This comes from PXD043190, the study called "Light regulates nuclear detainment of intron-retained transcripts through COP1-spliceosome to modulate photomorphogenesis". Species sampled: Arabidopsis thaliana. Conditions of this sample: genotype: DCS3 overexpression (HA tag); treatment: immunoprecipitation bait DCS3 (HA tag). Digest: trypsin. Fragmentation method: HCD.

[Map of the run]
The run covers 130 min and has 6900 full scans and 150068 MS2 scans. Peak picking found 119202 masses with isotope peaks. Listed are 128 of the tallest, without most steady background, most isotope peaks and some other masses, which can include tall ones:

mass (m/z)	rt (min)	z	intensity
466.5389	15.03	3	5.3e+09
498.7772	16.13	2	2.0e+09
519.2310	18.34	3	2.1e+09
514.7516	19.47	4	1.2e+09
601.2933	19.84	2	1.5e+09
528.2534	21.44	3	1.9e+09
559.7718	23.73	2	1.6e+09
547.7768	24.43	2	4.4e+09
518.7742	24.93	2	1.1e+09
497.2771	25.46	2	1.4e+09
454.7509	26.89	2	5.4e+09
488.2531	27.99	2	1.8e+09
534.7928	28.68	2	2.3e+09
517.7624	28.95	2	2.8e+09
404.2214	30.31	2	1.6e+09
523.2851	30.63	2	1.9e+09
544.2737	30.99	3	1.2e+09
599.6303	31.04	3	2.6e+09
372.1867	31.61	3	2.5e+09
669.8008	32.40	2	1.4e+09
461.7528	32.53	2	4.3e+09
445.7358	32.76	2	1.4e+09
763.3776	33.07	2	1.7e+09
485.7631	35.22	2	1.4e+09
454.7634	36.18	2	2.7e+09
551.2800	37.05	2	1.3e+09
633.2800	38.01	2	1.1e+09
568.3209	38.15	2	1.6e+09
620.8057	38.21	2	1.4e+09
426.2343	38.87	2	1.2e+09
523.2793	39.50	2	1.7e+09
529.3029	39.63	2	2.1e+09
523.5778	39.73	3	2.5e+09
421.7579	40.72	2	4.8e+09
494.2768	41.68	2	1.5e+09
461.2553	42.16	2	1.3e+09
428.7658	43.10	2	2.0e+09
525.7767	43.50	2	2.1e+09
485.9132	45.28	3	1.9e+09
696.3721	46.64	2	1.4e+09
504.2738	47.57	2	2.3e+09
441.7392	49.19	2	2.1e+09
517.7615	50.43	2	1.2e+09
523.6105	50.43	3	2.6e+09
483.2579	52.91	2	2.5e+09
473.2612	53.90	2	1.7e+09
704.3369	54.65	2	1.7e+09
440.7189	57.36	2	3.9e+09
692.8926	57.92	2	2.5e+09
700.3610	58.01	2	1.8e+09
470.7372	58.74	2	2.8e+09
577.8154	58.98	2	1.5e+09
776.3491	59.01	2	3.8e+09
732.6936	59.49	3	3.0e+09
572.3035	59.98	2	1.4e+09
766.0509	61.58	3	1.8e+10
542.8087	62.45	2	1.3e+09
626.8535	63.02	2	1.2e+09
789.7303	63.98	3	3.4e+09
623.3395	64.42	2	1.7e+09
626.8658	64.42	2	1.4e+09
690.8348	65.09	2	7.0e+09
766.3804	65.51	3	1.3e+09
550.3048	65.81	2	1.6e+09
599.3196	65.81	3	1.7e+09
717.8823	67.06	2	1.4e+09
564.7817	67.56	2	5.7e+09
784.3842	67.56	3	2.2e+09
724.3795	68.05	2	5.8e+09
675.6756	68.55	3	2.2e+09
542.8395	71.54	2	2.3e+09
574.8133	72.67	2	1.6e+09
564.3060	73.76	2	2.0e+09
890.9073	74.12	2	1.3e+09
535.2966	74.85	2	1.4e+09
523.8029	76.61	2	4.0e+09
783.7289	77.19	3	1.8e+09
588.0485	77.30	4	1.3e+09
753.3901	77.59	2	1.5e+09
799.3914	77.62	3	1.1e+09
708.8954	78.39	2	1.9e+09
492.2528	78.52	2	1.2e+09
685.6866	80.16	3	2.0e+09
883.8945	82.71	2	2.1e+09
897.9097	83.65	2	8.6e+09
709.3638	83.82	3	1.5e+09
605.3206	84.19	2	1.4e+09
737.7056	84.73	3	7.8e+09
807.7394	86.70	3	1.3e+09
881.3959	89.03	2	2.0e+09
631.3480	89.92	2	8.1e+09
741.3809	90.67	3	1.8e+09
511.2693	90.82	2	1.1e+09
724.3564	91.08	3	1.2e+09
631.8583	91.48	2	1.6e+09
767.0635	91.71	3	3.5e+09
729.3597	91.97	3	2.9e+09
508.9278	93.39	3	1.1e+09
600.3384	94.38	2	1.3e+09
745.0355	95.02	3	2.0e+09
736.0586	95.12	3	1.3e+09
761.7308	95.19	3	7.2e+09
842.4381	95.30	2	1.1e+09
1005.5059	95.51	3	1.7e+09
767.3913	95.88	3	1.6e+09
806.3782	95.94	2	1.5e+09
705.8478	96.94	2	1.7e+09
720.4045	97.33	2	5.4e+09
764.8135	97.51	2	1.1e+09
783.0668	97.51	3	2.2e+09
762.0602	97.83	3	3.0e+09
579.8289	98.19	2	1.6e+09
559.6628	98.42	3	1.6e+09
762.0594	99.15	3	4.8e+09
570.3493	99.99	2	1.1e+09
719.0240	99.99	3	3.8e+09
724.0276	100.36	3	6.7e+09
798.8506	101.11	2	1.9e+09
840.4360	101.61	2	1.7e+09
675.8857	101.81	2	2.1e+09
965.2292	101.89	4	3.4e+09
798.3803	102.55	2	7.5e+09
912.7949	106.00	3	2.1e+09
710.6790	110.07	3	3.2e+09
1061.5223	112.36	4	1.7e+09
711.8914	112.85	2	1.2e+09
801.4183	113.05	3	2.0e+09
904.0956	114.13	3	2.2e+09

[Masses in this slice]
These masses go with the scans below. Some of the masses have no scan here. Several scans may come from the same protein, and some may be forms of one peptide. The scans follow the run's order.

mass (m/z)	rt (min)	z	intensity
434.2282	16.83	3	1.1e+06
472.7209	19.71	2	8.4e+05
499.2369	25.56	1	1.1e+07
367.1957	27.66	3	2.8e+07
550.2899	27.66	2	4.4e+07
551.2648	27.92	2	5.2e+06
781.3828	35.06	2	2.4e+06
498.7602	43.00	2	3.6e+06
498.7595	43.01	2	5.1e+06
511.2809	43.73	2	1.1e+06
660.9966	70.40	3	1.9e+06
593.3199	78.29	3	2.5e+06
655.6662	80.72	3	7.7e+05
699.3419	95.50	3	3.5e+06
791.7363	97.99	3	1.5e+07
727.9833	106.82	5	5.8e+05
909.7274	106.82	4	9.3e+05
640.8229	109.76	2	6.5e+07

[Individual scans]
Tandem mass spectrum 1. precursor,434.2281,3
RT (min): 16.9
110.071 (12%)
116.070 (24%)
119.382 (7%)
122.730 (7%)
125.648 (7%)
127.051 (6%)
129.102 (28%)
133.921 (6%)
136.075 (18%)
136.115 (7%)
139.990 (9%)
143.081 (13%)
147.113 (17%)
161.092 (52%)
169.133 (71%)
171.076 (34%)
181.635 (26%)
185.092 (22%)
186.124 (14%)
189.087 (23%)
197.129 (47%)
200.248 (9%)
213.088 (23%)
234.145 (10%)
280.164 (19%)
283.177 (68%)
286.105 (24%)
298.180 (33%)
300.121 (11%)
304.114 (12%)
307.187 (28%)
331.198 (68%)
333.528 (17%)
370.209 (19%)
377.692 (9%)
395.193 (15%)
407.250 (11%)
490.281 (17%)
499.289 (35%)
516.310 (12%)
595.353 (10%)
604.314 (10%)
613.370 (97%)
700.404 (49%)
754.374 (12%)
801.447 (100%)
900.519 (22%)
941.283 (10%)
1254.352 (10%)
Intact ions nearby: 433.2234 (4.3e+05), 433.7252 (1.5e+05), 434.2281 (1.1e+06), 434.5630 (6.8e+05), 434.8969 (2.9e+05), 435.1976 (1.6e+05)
Assignment: TSDPVTSPGKPSK
Conf.: almost certain, 99%
Annotated peaks:
y1-H2O	129.10
y1	147.11
a2	161.09
internal PV-CO	169.13
b2-H2O	171.08
internal SP	185.09
internal GK	186.12
b2	189.09
internal PV	197.13
internal DP	213.09
y2	234.15
internal PGK	283.18
b3-H2O	286.11
y6-H2O^2+	298.18
internal SDP	300.12
b3	304.11
y6^2+	307.19
y3	331.20
internal SPGK	370.21
y10-H2O^2+	490.28
y10^2+	499.29
y5	516.31
y6-H2O	595.35
y6	613.37
y7	700.40
y8	801.45
y9	900.52

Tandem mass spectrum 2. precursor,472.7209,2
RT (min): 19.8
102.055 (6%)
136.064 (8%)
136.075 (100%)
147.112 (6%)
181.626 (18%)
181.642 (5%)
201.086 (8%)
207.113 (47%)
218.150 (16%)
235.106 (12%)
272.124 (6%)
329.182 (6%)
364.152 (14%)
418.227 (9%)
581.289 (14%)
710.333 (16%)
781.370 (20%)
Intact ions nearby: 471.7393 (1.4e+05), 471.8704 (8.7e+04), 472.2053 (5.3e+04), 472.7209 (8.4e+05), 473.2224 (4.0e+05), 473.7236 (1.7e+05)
Assignment: YAEYAEAK
Conf.: almost certain, 99%
Annotated peaks:
E immonium	102.06
Y immonium	136.08
y1	147.11
internal AE	201.09
a2	207.11
y2	218.15
b2	235.11
internal AEA	272.12
y3-H2O	329.18
b3	364.15
y4	418.23
y5	581.29
y6	710.33
y7	781.37

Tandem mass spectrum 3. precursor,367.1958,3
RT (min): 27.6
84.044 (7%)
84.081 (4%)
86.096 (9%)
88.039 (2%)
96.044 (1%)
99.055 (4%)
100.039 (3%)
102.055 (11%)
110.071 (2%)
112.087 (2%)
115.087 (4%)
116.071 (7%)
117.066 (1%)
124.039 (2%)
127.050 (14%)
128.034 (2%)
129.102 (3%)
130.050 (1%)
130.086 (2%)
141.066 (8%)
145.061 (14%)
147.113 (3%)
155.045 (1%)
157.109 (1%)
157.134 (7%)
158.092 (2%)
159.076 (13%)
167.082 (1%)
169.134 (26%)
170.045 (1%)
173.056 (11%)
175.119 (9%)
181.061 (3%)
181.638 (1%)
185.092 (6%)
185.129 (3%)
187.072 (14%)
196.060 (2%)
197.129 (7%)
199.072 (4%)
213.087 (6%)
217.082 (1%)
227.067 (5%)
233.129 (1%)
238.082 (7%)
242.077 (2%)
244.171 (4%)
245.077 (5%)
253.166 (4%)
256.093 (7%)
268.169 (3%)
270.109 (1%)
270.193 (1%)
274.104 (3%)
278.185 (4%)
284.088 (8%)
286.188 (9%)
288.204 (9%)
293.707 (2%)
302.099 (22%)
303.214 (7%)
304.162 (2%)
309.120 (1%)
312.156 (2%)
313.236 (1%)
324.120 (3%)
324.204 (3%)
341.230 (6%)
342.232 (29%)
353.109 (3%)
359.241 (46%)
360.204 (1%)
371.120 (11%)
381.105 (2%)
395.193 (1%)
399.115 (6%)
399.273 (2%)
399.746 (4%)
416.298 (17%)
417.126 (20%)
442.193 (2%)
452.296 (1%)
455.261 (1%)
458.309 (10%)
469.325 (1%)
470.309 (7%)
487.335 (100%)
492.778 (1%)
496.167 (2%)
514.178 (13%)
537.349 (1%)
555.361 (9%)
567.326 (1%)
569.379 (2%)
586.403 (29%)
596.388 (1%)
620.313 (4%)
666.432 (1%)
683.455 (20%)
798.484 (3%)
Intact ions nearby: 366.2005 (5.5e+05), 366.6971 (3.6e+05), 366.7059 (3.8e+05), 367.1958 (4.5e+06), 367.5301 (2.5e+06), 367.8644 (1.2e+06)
Assignment: [Gln->pyro-Glu]-QSEEGKVALR
Conf.: almost certain, 98%
Annotated peaks:
a1	84.04
K-NH3 immonium	84.08
L/I immonium	86.10
E immonium	102.06
R-NH3 immonium	112.09
y1-H2O	157.11
y1-NH3	158.09
y1	175.12
b2-H2O	181.06
b2	199.07
y2-H2O	270.19
y2	288.20
y5^2+	293.71
y3-H2O	341.23
y3	359.24
y4	458.31
b5-H2O	496.17
b5	514.18
y5-NH3	569.38
y5	586.40

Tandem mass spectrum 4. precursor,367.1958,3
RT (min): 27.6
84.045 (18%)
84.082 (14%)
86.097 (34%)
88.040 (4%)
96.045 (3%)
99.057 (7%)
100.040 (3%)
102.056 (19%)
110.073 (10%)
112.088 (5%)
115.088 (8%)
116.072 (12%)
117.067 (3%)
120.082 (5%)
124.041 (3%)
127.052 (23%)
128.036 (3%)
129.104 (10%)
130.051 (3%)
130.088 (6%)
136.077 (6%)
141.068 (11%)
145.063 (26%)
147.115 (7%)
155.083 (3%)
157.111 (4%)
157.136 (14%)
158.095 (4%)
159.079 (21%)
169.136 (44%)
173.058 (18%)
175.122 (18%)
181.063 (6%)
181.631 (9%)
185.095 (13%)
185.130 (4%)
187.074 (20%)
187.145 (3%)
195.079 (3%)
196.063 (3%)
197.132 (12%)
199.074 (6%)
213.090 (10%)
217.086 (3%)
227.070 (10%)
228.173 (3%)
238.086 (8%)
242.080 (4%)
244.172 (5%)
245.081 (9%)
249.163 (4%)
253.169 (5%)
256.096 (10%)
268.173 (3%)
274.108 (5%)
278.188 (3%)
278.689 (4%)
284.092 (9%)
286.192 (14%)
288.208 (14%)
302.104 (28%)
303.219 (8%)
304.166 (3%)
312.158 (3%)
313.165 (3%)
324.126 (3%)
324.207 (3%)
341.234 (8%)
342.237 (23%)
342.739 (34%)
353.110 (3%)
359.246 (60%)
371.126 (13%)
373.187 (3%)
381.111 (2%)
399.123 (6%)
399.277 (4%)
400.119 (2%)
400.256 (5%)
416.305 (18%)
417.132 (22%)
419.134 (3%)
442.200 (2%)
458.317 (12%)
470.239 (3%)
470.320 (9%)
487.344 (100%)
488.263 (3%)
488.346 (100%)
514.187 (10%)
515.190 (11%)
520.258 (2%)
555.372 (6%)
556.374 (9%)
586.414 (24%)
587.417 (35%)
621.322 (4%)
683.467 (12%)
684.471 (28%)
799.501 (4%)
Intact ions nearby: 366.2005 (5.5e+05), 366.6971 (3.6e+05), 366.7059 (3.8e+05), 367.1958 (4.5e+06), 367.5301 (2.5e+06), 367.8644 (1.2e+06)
Same precursor as scan 3 and at about the same time. Recurring here: scan 3's b2, b5, y1, y2, y3, y4 and y5.
Assignment: [Gln->pyro-Glu]-QSEEGKVALR
Conf.: almost certain, 99%
Annotated peaks:
a1	84.05
K-NH3 immonium	84.08
L/I immonium	86.10
E immonium	102.06
R-NH3 immonium	112.09
y1-H2O	157.11
y1-NH3	158.10
y1	175.12
b2-H2O	181.06
b2	199.07
y2	288.21
y3-H2O	341.23
y3	359.25
y4	458.32
b5	514.19
y5	586.41

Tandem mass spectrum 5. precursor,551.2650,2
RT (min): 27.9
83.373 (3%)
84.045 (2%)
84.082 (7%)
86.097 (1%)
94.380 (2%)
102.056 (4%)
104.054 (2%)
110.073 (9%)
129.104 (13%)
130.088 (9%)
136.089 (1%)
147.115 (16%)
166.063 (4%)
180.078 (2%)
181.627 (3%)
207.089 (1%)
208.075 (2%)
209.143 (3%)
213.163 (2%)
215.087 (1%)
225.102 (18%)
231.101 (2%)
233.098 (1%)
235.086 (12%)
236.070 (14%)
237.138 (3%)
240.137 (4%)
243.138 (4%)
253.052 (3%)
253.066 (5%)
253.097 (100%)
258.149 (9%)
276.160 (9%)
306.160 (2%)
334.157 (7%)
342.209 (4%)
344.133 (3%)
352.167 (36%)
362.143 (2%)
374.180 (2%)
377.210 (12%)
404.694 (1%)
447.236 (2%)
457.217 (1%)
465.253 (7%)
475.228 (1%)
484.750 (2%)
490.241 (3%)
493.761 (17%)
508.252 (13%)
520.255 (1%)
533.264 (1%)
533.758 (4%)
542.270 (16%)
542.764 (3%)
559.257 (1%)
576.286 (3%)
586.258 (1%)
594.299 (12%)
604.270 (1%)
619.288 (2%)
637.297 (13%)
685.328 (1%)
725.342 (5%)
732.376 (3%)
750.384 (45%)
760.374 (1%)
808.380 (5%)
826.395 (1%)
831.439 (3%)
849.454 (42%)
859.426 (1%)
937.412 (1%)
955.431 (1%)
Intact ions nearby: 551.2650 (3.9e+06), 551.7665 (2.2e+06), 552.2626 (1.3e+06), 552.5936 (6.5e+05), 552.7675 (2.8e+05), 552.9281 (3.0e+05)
Assignment: DHVLEMTEK
Conf.: almost certain, 99%
Annotated peaks:
E-H2O immonium	84.05
K-NH3 immonium	84.08
L/I immonium	86.10
E immonium	102.06
M immonium	104.05
H immonium	110.07
y1-H2O	129.10
y1-NH3	130.09
y1	147.12
internal HV-CO	209.14
internal VL	213.16
internal MT-H2O	215.09
a2	225.10
internal TE	231.10
internal MT	233.10
b2-H2O	235.09
internal HV	237.14
internal LE	243.14
b2	253.10
y2-H2O	258.15
y2	276.16
b3-H2O	334.16
internal VLE	342.21
internal EMT-H2O	344.13
b3	352.17
internal EMT	362.14
internal LEM	374.18
y3	377.21
b7-H2O^2+	404.69
b4	465.25
internal LEMT	475.23
y8-H2O^2+	484.75
y4-H2O	490.24
y8^2+	493.76
y4	508.25
precursor-H2O^2+	542.27
precursor-NH3^2+	542.76
b5-H2O	576.29
b5	594.30
y5-H2O	619.29
y5	637.30
b6	725.34
y6-H2O	732.38
y6	750.38
b7-H2O	808.38
b7	826.40
y7-H2O	831.44
y7	849.45
b8	955.43

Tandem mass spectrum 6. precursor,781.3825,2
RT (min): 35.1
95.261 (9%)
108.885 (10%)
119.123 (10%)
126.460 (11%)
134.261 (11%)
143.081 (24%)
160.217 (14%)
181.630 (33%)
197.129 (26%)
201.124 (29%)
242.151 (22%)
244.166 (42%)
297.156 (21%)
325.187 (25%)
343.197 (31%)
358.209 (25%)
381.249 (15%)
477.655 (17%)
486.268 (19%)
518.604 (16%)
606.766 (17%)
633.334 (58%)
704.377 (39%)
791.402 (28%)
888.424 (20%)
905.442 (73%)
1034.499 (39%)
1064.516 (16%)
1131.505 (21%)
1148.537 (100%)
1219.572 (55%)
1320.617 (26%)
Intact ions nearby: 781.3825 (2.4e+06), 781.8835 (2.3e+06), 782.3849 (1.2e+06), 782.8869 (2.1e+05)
Assignment: AAVTANENSAFQNPK
Conf.: almost certain, 99%
Annotated peaks:
b2	143.08
internal VT	201.12
b3	242.15
y2	244.17
b4-H2O	325.19
b4	343.20
y3	358.21
y4	486.27
y5	633.33
y6	704.38
y7	791.40
y8-NH3	888.42
y8	905.44
y9	1034.50
y10-NH3	1131.51
y10	1148.54
y11	1219.57
y12	1320.62

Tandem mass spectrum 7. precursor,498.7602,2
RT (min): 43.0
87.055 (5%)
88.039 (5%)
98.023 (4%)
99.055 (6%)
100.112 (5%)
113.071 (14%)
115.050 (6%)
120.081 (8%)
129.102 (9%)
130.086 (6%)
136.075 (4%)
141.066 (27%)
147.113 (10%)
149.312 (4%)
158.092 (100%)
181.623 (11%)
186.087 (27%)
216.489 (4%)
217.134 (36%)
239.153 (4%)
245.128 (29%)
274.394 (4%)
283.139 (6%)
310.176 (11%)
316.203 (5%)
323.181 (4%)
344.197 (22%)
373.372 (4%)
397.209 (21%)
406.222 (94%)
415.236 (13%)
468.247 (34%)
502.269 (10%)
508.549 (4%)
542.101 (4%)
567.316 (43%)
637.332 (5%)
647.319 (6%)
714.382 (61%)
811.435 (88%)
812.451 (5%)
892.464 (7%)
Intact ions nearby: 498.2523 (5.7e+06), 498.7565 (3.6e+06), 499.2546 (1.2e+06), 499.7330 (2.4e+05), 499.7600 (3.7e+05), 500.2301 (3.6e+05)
Assignment: NAPFVASYK
Conf.: almost certain, 99%
Annotated peaks:
a1	87.06
F immonium	120.08
y1-H2O	129.10
y1-NH3	130.09
Y immonium	136.08
y1	147.11
a2	158.09
b2	186.09
internal PF-CO	217.13
internal PF	245.13
b3	283.14
y2	310.18
internal PFV	344.20
y3	397.21
y7^2+	406.22
internal APFV	415.24
y4	468.25
internal PFVAS	502.27
y5	567.32
y6	714.38
y7	811.44

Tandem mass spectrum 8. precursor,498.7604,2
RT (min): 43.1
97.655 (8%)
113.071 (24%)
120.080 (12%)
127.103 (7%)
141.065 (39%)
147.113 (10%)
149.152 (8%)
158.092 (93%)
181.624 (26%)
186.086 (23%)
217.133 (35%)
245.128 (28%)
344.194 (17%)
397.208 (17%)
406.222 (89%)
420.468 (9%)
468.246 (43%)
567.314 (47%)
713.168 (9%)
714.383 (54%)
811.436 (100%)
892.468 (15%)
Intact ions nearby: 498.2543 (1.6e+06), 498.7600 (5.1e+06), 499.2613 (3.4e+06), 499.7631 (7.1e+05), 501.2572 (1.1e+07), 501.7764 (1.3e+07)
The same precursor as scan 7 and at about the same time. Recurring here: scan 7's b2, y1, y3, y4, y5, y6, y7 and y7^2+.
Assignment: NAPFVASYK
Conf.: almost certain, 99%
Annotated peaks:
F immonium	120.08
y1	147.11
a2	158.09
b2	186.09
internal PF-CO	217.13
internal PF	245.13
internal PFV	344.19
y3	397.21
y7^2+	406.22
y4	468.25
y5	567.31
y6	714.38
y7	811.44

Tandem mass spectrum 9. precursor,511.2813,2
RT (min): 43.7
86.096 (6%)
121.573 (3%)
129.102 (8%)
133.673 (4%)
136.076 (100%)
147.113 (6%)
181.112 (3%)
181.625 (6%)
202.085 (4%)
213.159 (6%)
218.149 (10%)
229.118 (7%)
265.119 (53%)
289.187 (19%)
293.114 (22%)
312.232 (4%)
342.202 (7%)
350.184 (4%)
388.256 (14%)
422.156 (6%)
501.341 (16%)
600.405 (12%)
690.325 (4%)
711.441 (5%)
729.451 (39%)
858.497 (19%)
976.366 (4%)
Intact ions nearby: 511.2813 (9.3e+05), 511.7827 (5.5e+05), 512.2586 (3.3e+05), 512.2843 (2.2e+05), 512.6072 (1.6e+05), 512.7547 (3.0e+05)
Assignment: YEEVLVAAK
Conf.: almost certain, 99%
Annotated peaks:
L/I immonium	86.10
y1-H2O	129.10
Y immonium	136.08
y1	147.11
internal VL	213.16
y2	218.15
internal EV	229.12
a2	265.12
y3	289.19
b2	293.11
internal EVL	342.20
y4	388.26
b3	422.16
y5	501.34
y6	600.41
y7-H2O	711.44
y7	729.45
y8	858.50

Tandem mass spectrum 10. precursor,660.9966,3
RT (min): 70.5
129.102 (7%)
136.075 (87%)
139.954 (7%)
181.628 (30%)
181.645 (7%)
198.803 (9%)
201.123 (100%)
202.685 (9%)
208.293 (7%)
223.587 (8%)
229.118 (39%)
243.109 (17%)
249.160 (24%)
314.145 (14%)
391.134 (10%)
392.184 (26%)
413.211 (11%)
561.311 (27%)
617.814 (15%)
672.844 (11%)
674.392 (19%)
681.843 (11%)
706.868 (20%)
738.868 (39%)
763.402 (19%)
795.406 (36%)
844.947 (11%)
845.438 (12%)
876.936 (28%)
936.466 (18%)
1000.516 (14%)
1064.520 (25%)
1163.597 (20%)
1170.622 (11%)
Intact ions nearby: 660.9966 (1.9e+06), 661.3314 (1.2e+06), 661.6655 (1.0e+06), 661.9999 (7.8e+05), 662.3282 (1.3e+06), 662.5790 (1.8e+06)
Assignment: DLYINQAVQM[Oxidation]DISGNRK
Conf.: almost certain, 99%
Annotated peaks:
y1-H2O	129.10
Y immonium	136.08
a2	201.12
b2	229.12
internal NQ	243.11
internal NQA	314.15
b3	392.18
y5	561.31
y11^2+	617.81
y12-H2O^2+	672.84
y6	674.39
y12^2+	681.84
y13-CH4SO^2+	706.87
y13^2+	738.87
y14^2+	795.41
y15^2+	876.94
y8	936.47
y9-CH4SO	1000.52
y9	1064.52
y10	1163.60
y11-CH4SO	1170.62

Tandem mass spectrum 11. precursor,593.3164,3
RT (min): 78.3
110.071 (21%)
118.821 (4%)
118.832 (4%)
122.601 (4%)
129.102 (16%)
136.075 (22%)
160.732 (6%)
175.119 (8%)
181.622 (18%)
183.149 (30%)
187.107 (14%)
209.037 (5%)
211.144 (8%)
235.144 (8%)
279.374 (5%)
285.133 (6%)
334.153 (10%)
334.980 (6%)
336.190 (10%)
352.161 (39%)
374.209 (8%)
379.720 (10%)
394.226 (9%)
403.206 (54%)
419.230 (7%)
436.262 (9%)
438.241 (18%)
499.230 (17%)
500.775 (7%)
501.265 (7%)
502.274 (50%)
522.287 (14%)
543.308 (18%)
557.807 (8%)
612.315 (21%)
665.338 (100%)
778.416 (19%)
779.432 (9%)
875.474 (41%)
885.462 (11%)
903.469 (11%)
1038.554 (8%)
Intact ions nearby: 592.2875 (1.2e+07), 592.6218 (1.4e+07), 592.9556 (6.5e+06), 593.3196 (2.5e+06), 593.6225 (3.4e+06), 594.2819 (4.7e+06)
Assignment: DVHFLKYPIYVGGNR
Conf.: almost certain, 99%
Annotated peaks:
H immonium	110.07
Y immonium	136.08
y1	175.12
internal PI-CO	183.15
a2	187.11
internal PI	211.14
internal HF	285.13
b3-H2O	334.15
b3	352.16
internal YPI	374.21
y4	403.21
y8^2+	438.24
b4	499.23
y5	502.27
b5	612.32
y6	665.34
y7	778.42
y8	875.47
b7-H2O	885.46
b7	903.47

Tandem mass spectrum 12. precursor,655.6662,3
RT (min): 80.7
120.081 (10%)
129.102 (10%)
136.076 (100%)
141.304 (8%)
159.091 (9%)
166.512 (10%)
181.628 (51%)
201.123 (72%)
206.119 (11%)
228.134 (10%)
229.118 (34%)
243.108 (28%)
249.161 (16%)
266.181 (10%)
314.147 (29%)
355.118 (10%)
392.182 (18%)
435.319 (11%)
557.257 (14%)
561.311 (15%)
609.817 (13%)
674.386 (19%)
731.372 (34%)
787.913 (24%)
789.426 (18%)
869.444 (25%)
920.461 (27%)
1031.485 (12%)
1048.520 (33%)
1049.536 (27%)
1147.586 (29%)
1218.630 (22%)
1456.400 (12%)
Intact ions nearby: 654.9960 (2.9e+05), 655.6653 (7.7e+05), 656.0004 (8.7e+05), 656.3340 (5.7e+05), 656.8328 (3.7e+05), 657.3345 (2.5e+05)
Against scan 10, this peptide measures about 15.99 Da lighter. The peaks in common include scan 10's b2, b3 and y5. Moved by the same mass, divided by the ion's charge: that scan's y8 to 920.46, y9 to 1048.52, y10 to 1147.59, y11^2+ to 609.82.
Assignment: DLYINQAVQMDISGNRK
Conf.: almost certain, 99%
Annotated peaks:
y1-H2O	129.10
Y immonium	136.08
a2	201.12
internal IN	228.13
b2	229.12
internal NQ	243.11
internal NQA	314.15
b3	392.18
y5	561.31
y11^2+	609.82
y7	789.43
y8	920.46
y9-NH3	1031.49
y9	1048.52
y10	1147.59
y11	1218.63

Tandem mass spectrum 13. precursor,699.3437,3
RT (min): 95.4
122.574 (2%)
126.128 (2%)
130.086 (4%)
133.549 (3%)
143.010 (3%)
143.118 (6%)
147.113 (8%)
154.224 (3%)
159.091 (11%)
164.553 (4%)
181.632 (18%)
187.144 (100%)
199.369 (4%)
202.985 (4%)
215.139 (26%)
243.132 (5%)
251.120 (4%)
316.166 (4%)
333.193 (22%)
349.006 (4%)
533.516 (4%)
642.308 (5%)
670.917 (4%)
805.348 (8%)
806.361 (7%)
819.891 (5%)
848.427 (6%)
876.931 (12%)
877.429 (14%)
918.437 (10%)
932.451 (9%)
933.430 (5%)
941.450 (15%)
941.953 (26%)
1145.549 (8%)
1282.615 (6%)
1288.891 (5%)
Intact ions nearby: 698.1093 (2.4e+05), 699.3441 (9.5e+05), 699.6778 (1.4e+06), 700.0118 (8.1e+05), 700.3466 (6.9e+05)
Assignment: TLEGGWGLHNIINENDWK
Conf.: almost certain, 99%
Annotated peaks:
y1-NH3	130.09
y1	147.11
W immonium	159.09
a2	187.14
b2	215.14
internal LE	243.13
y2-NH3	316.17
y2	333.19
y6	805.35
y13^2+	819.89
y14^2+	848.43
y15^2+	876.93
y15^2+ M+1	877.43
y7	918.44
y16-H2O^2+	932.45
y16^2+	941.45
y16^2+ M+1	941.95
y9	1145.55
y10	1282.62

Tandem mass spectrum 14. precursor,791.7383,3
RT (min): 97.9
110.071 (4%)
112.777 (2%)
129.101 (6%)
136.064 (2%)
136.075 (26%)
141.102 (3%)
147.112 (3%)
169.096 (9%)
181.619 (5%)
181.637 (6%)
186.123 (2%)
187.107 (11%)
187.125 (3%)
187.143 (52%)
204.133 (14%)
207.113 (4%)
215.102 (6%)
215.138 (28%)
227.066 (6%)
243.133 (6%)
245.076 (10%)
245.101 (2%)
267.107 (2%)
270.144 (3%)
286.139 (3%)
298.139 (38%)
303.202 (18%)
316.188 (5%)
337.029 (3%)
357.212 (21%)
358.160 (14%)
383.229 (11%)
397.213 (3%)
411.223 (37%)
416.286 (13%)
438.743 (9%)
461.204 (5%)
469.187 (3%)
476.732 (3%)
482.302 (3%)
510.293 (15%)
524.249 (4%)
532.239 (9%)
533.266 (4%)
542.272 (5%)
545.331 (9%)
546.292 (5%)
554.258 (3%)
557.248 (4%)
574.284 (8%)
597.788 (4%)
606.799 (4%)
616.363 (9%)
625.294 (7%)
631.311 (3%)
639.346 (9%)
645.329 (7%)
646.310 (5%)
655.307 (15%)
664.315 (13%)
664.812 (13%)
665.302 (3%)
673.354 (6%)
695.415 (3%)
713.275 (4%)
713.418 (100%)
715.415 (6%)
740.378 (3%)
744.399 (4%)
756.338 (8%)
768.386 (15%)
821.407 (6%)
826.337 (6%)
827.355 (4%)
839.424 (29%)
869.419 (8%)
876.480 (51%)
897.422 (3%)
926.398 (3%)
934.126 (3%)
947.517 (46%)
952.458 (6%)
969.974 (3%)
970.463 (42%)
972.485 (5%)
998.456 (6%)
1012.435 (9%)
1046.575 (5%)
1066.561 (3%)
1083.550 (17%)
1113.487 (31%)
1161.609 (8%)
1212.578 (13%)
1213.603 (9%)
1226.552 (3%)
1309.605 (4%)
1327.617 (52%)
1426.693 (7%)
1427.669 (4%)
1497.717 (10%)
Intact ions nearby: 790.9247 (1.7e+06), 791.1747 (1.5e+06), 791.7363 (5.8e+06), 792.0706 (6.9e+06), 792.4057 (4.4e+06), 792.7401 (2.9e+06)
Assignment: TLTSVHEAMLEDVAYPAEIVGK
Conf.: almost certain, 99%
Annotated peaks:
H immonium	110.07
y1-H2O	129.10
Y immonium	136.08
internal PA-CO	141.10
y1	147.11
internal PA	169.10
y2-H2O	186.12
y2-NH3	187.11
a2	187.14
y2	204.13
internal DV	215.10
b2	215.14
internal ED-H2O	227.07
internal LE	243.13
internal ED	245.08
internal HE	267.11
internal DVA	286.14
internal PAE	298.14
y3	303.20
b3	316.19
y7^2+	357.21
internal LED	358.16
internal PAEI	411.22
y4	416.29
y8^2+	438.74
internal YPAE	461.20
internal HEAM	469.19
b9-H2O^2+	476.73
internal PAEIV	510.29
b10-H2O^2+	533.27
b10^2+	542.27
y5	545.33
b11-H2O^2+	597.79
b11^2+	606.80
y6	616.36
b6	639.35
b12-H2O^2+	655.31
b12^2+	664.32
b12^2+ M+1	664.81
y7	713.42
b7	768.39
b8-H2O	821.41
b8	839.42
y8	876.48
y9	947.52
b9-H2O	952.46
b9	970.46
y10	1046.58
b10	1083.55
y11	1161.61
b11	1212.58
b12-H2O	1309.61
b12	1327.62
b13	1426.69
b14	1497.72

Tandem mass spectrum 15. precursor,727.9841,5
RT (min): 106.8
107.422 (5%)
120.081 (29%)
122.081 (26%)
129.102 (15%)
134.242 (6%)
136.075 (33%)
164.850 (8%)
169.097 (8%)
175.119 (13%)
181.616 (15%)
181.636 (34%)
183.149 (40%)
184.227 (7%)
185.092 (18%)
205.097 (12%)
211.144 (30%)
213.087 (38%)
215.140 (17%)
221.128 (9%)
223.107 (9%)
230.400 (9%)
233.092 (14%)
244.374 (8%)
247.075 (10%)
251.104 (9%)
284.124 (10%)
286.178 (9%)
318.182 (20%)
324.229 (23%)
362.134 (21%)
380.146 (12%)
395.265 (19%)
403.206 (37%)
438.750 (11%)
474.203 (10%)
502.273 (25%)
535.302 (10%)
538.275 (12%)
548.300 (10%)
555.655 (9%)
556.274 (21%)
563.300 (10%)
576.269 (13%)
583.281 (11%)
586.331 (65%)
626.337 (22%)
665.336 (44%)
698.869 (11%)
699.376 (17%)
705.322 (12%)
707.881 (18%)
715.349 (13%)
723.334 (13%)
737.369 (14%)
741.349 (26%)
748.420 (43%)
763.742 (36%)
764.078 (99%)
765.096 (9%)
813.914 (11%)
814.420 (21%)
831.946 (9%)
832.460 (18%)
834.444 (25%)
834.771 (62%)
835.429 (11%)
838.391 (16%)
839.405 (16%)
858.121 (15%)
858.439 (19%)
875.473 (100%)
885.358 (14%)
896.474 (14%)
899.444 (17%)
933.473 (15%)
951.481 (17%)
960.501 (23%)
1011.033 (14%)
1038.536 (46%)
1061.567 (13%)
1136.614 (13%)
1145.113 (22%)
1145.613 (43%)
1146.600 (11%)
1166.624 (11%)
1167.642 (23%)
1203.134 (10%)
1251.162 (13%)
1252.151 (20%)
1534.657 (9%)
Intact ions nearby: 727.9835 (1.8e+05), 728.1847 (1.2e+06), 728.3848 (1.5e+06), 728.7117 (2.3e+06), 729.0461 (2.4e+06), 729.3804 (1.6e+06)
Relative to scan 11, this peptide measures about 1857.96 Da heavier. Shared peaks include scan 11's y1, y4, y5, y6 and y8.
Assignment: YSEITFPILAPDPATNKDVHFLKYPIYVGGNR
Conf.: almost certain, 99%
Annotated peaks:
F immonium	120.08
Y immonium	136.08
y1	175.12
a2	223.11
b2-H2O	233.09
b2	251.10
internal APD	284.12
internal PIL	324.23
b3-H2O	362.13
b3	380.15
internal PILA	395.27
y4	403.21
y5	502.27
b5-H2O	576.27
y6	665.34
b6-H2O	723.33
b20^3+	737.37
b6	741.35
y20^3+	763.74
y14^2+	831.95
y22^3+	834.44
y22^3+ M+1	834.77
b7	838.39
y23^3+	858.12
y8-NH3	858.44
y8	875.47
b8-H2O	933.47
b8	951.48
y9	1038.54
y20-NH3^2+	1136.61
y20^2+	1145.11
y20^2+ M+1	1145.61
y10	1166.62
y22^2+	1251.16

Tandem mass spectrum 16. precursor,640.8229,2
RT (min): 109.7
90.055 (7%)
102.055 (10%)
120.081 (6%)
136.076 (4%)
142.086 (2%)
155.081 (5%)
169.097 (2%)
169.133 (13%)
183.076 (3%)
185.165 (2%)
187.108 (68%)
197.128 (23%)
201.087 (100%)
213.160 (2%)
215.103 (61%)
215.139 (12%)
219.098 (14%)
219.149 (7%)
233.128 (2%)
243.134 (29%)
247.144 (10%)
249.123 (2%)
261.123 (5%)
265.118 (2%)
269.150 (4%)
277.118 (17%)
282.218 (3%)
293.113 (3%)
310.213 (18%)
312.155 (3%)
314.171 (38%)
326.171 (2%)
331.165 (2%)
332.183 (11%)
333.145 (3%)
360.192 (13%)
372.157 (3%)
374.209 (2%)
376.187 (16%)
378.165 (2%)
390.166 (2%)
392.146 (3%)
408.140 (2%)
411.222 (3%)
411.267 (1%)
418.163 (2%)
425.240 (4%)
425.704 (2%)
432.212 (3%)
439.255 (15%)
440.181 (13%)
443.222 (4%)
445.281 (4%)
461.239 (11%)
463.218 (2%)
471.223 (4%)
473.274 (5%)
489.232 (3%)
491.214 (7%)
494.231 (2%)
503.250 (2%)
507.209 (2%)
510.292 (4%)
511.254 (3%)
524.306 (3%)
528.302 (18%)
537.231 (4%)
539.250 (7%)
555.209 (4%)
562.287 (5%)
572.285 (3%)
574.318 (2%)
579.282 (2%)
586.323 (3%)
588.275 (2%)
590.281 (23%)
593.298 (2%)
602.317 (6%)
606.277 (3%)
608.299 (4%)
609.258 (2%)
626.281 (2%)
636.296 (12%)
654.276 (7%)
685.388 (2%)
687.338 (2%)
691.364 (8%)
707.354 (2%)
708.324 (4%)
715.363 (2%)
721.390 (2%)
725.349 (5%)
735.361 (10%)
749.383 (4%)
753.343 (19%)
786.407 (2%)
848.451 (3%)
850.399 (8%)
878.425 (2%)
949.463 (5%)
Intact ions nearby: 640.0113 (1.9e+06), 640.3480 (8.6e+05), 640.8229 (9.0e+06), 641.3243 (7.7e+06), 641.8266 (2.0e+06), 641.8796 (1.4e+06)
Assignment: DVVFEYPVIEA
Conf.: almost certain, 99%
Annotated peaks:
y1	90.06
E immonium	102.06
F immonium	120.08
Y immonium	136.08
internal PV-CO	169.13
internal VI-CO	185.17
a2	187.11
internal PV	197.13
y2-H2O	201.09
internal VI	213.16
b2	215.10
internal IE-CO	215.14
y2	219.10
internal VF-CO	219.15
internal YP-CO	233.13
internal IE	243.13
internal VF	247.14
internal FE-CO	249.12
internal YP	261.12
internal EY-CO	265.12
internal FE	277.12
internal EY	293.11
internal PVI	310.21
b3	314.17
y3	332.18
internal YPV	360.19
internal EYP-H2O	372.16
internal VFE	376.19
internal EYP	390.17
internal PVIE	439.26
internal FEY	440.18
b4	461.24
internal YPVI	473.27
internal EYPV	489.23
y5-H2O	510.29
y5	528.30
internal FEYP	537.23
internal VFEY	539.25
a5	562.29
b5	590.28
y6	691.36
a6	725.35
b6	753.34
b7	850.40
b8	949.46

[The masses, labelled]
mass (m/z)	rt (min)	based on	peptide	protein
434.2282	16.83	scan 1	TSDPVTSPGKPSK	SS2
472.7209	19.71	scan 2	YAEYAEAK	SS2
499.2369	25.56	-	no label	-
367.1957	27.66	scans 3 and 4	[Gln->pyro-Glu]-QSEEGKVALR	RRF
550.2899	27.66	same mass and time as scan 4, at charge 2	[Gln->pyro-Glu]-QSEEGKVALR	RRF
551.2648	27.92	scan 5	DHVLEMTEK	T10O24.12 (Q9XIK2)
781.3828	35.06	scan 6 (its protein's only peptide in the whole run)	AAVTANENSAFQNPK	Transducin family protein / WD-40 repeat family protein (F4IJ68) (rests on one peptide)
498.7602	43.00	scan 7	NAPFVASYK	XTH4
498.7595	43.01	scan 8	NAPFVASYK	XTH4
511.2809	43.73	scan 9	YEEVLVAAK	SS2
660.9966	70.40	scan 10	DLYINQAVQM[Oxidation]DISGNRK	RPS7B
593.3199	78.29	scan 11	DVHFLKYPIYVGGNR	petA
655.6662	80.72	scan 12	DLYINQAVQMDISGNRK	RPS7B
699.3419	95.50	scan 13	TLEGGWGLHNIINENDWK	SS2
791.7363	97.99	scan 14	TLTSVHEAMLEDVAYPAEIVGK	RPS7B
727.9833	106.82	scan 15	YSEITFPILAPDPATNKDVHFLKYPIYVGGNR	petA
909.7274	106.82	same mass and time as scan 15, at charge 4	YSEITFPILAPDPATNKDVHFLKYPIYVGGNR	petA
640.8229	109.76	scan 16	DVVFEYPVIEA	RPS7B

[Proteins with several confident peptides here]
- Scans 1, 2, 9 and 13: 4 peptides of Starch synthase 2, chloroplastic/amyloplastic (SS2, Q9MAC8). These scans cover residues 229-241, 344-351, 532-549 and 781-789 of its 792 residues.
- Scans 10, 12, 14 and 16: 3 peptides of Small ribosomal subunit protein eS7y (RPS7B, Q9M885). These scans cover residues 43-59, 118-139 and 181-191 of its 191 residues.
- Scans 11 and 15: 2 peptides of Cytochrome f (petA, P56771). These scans cover residues 158-189 of its 320 residues.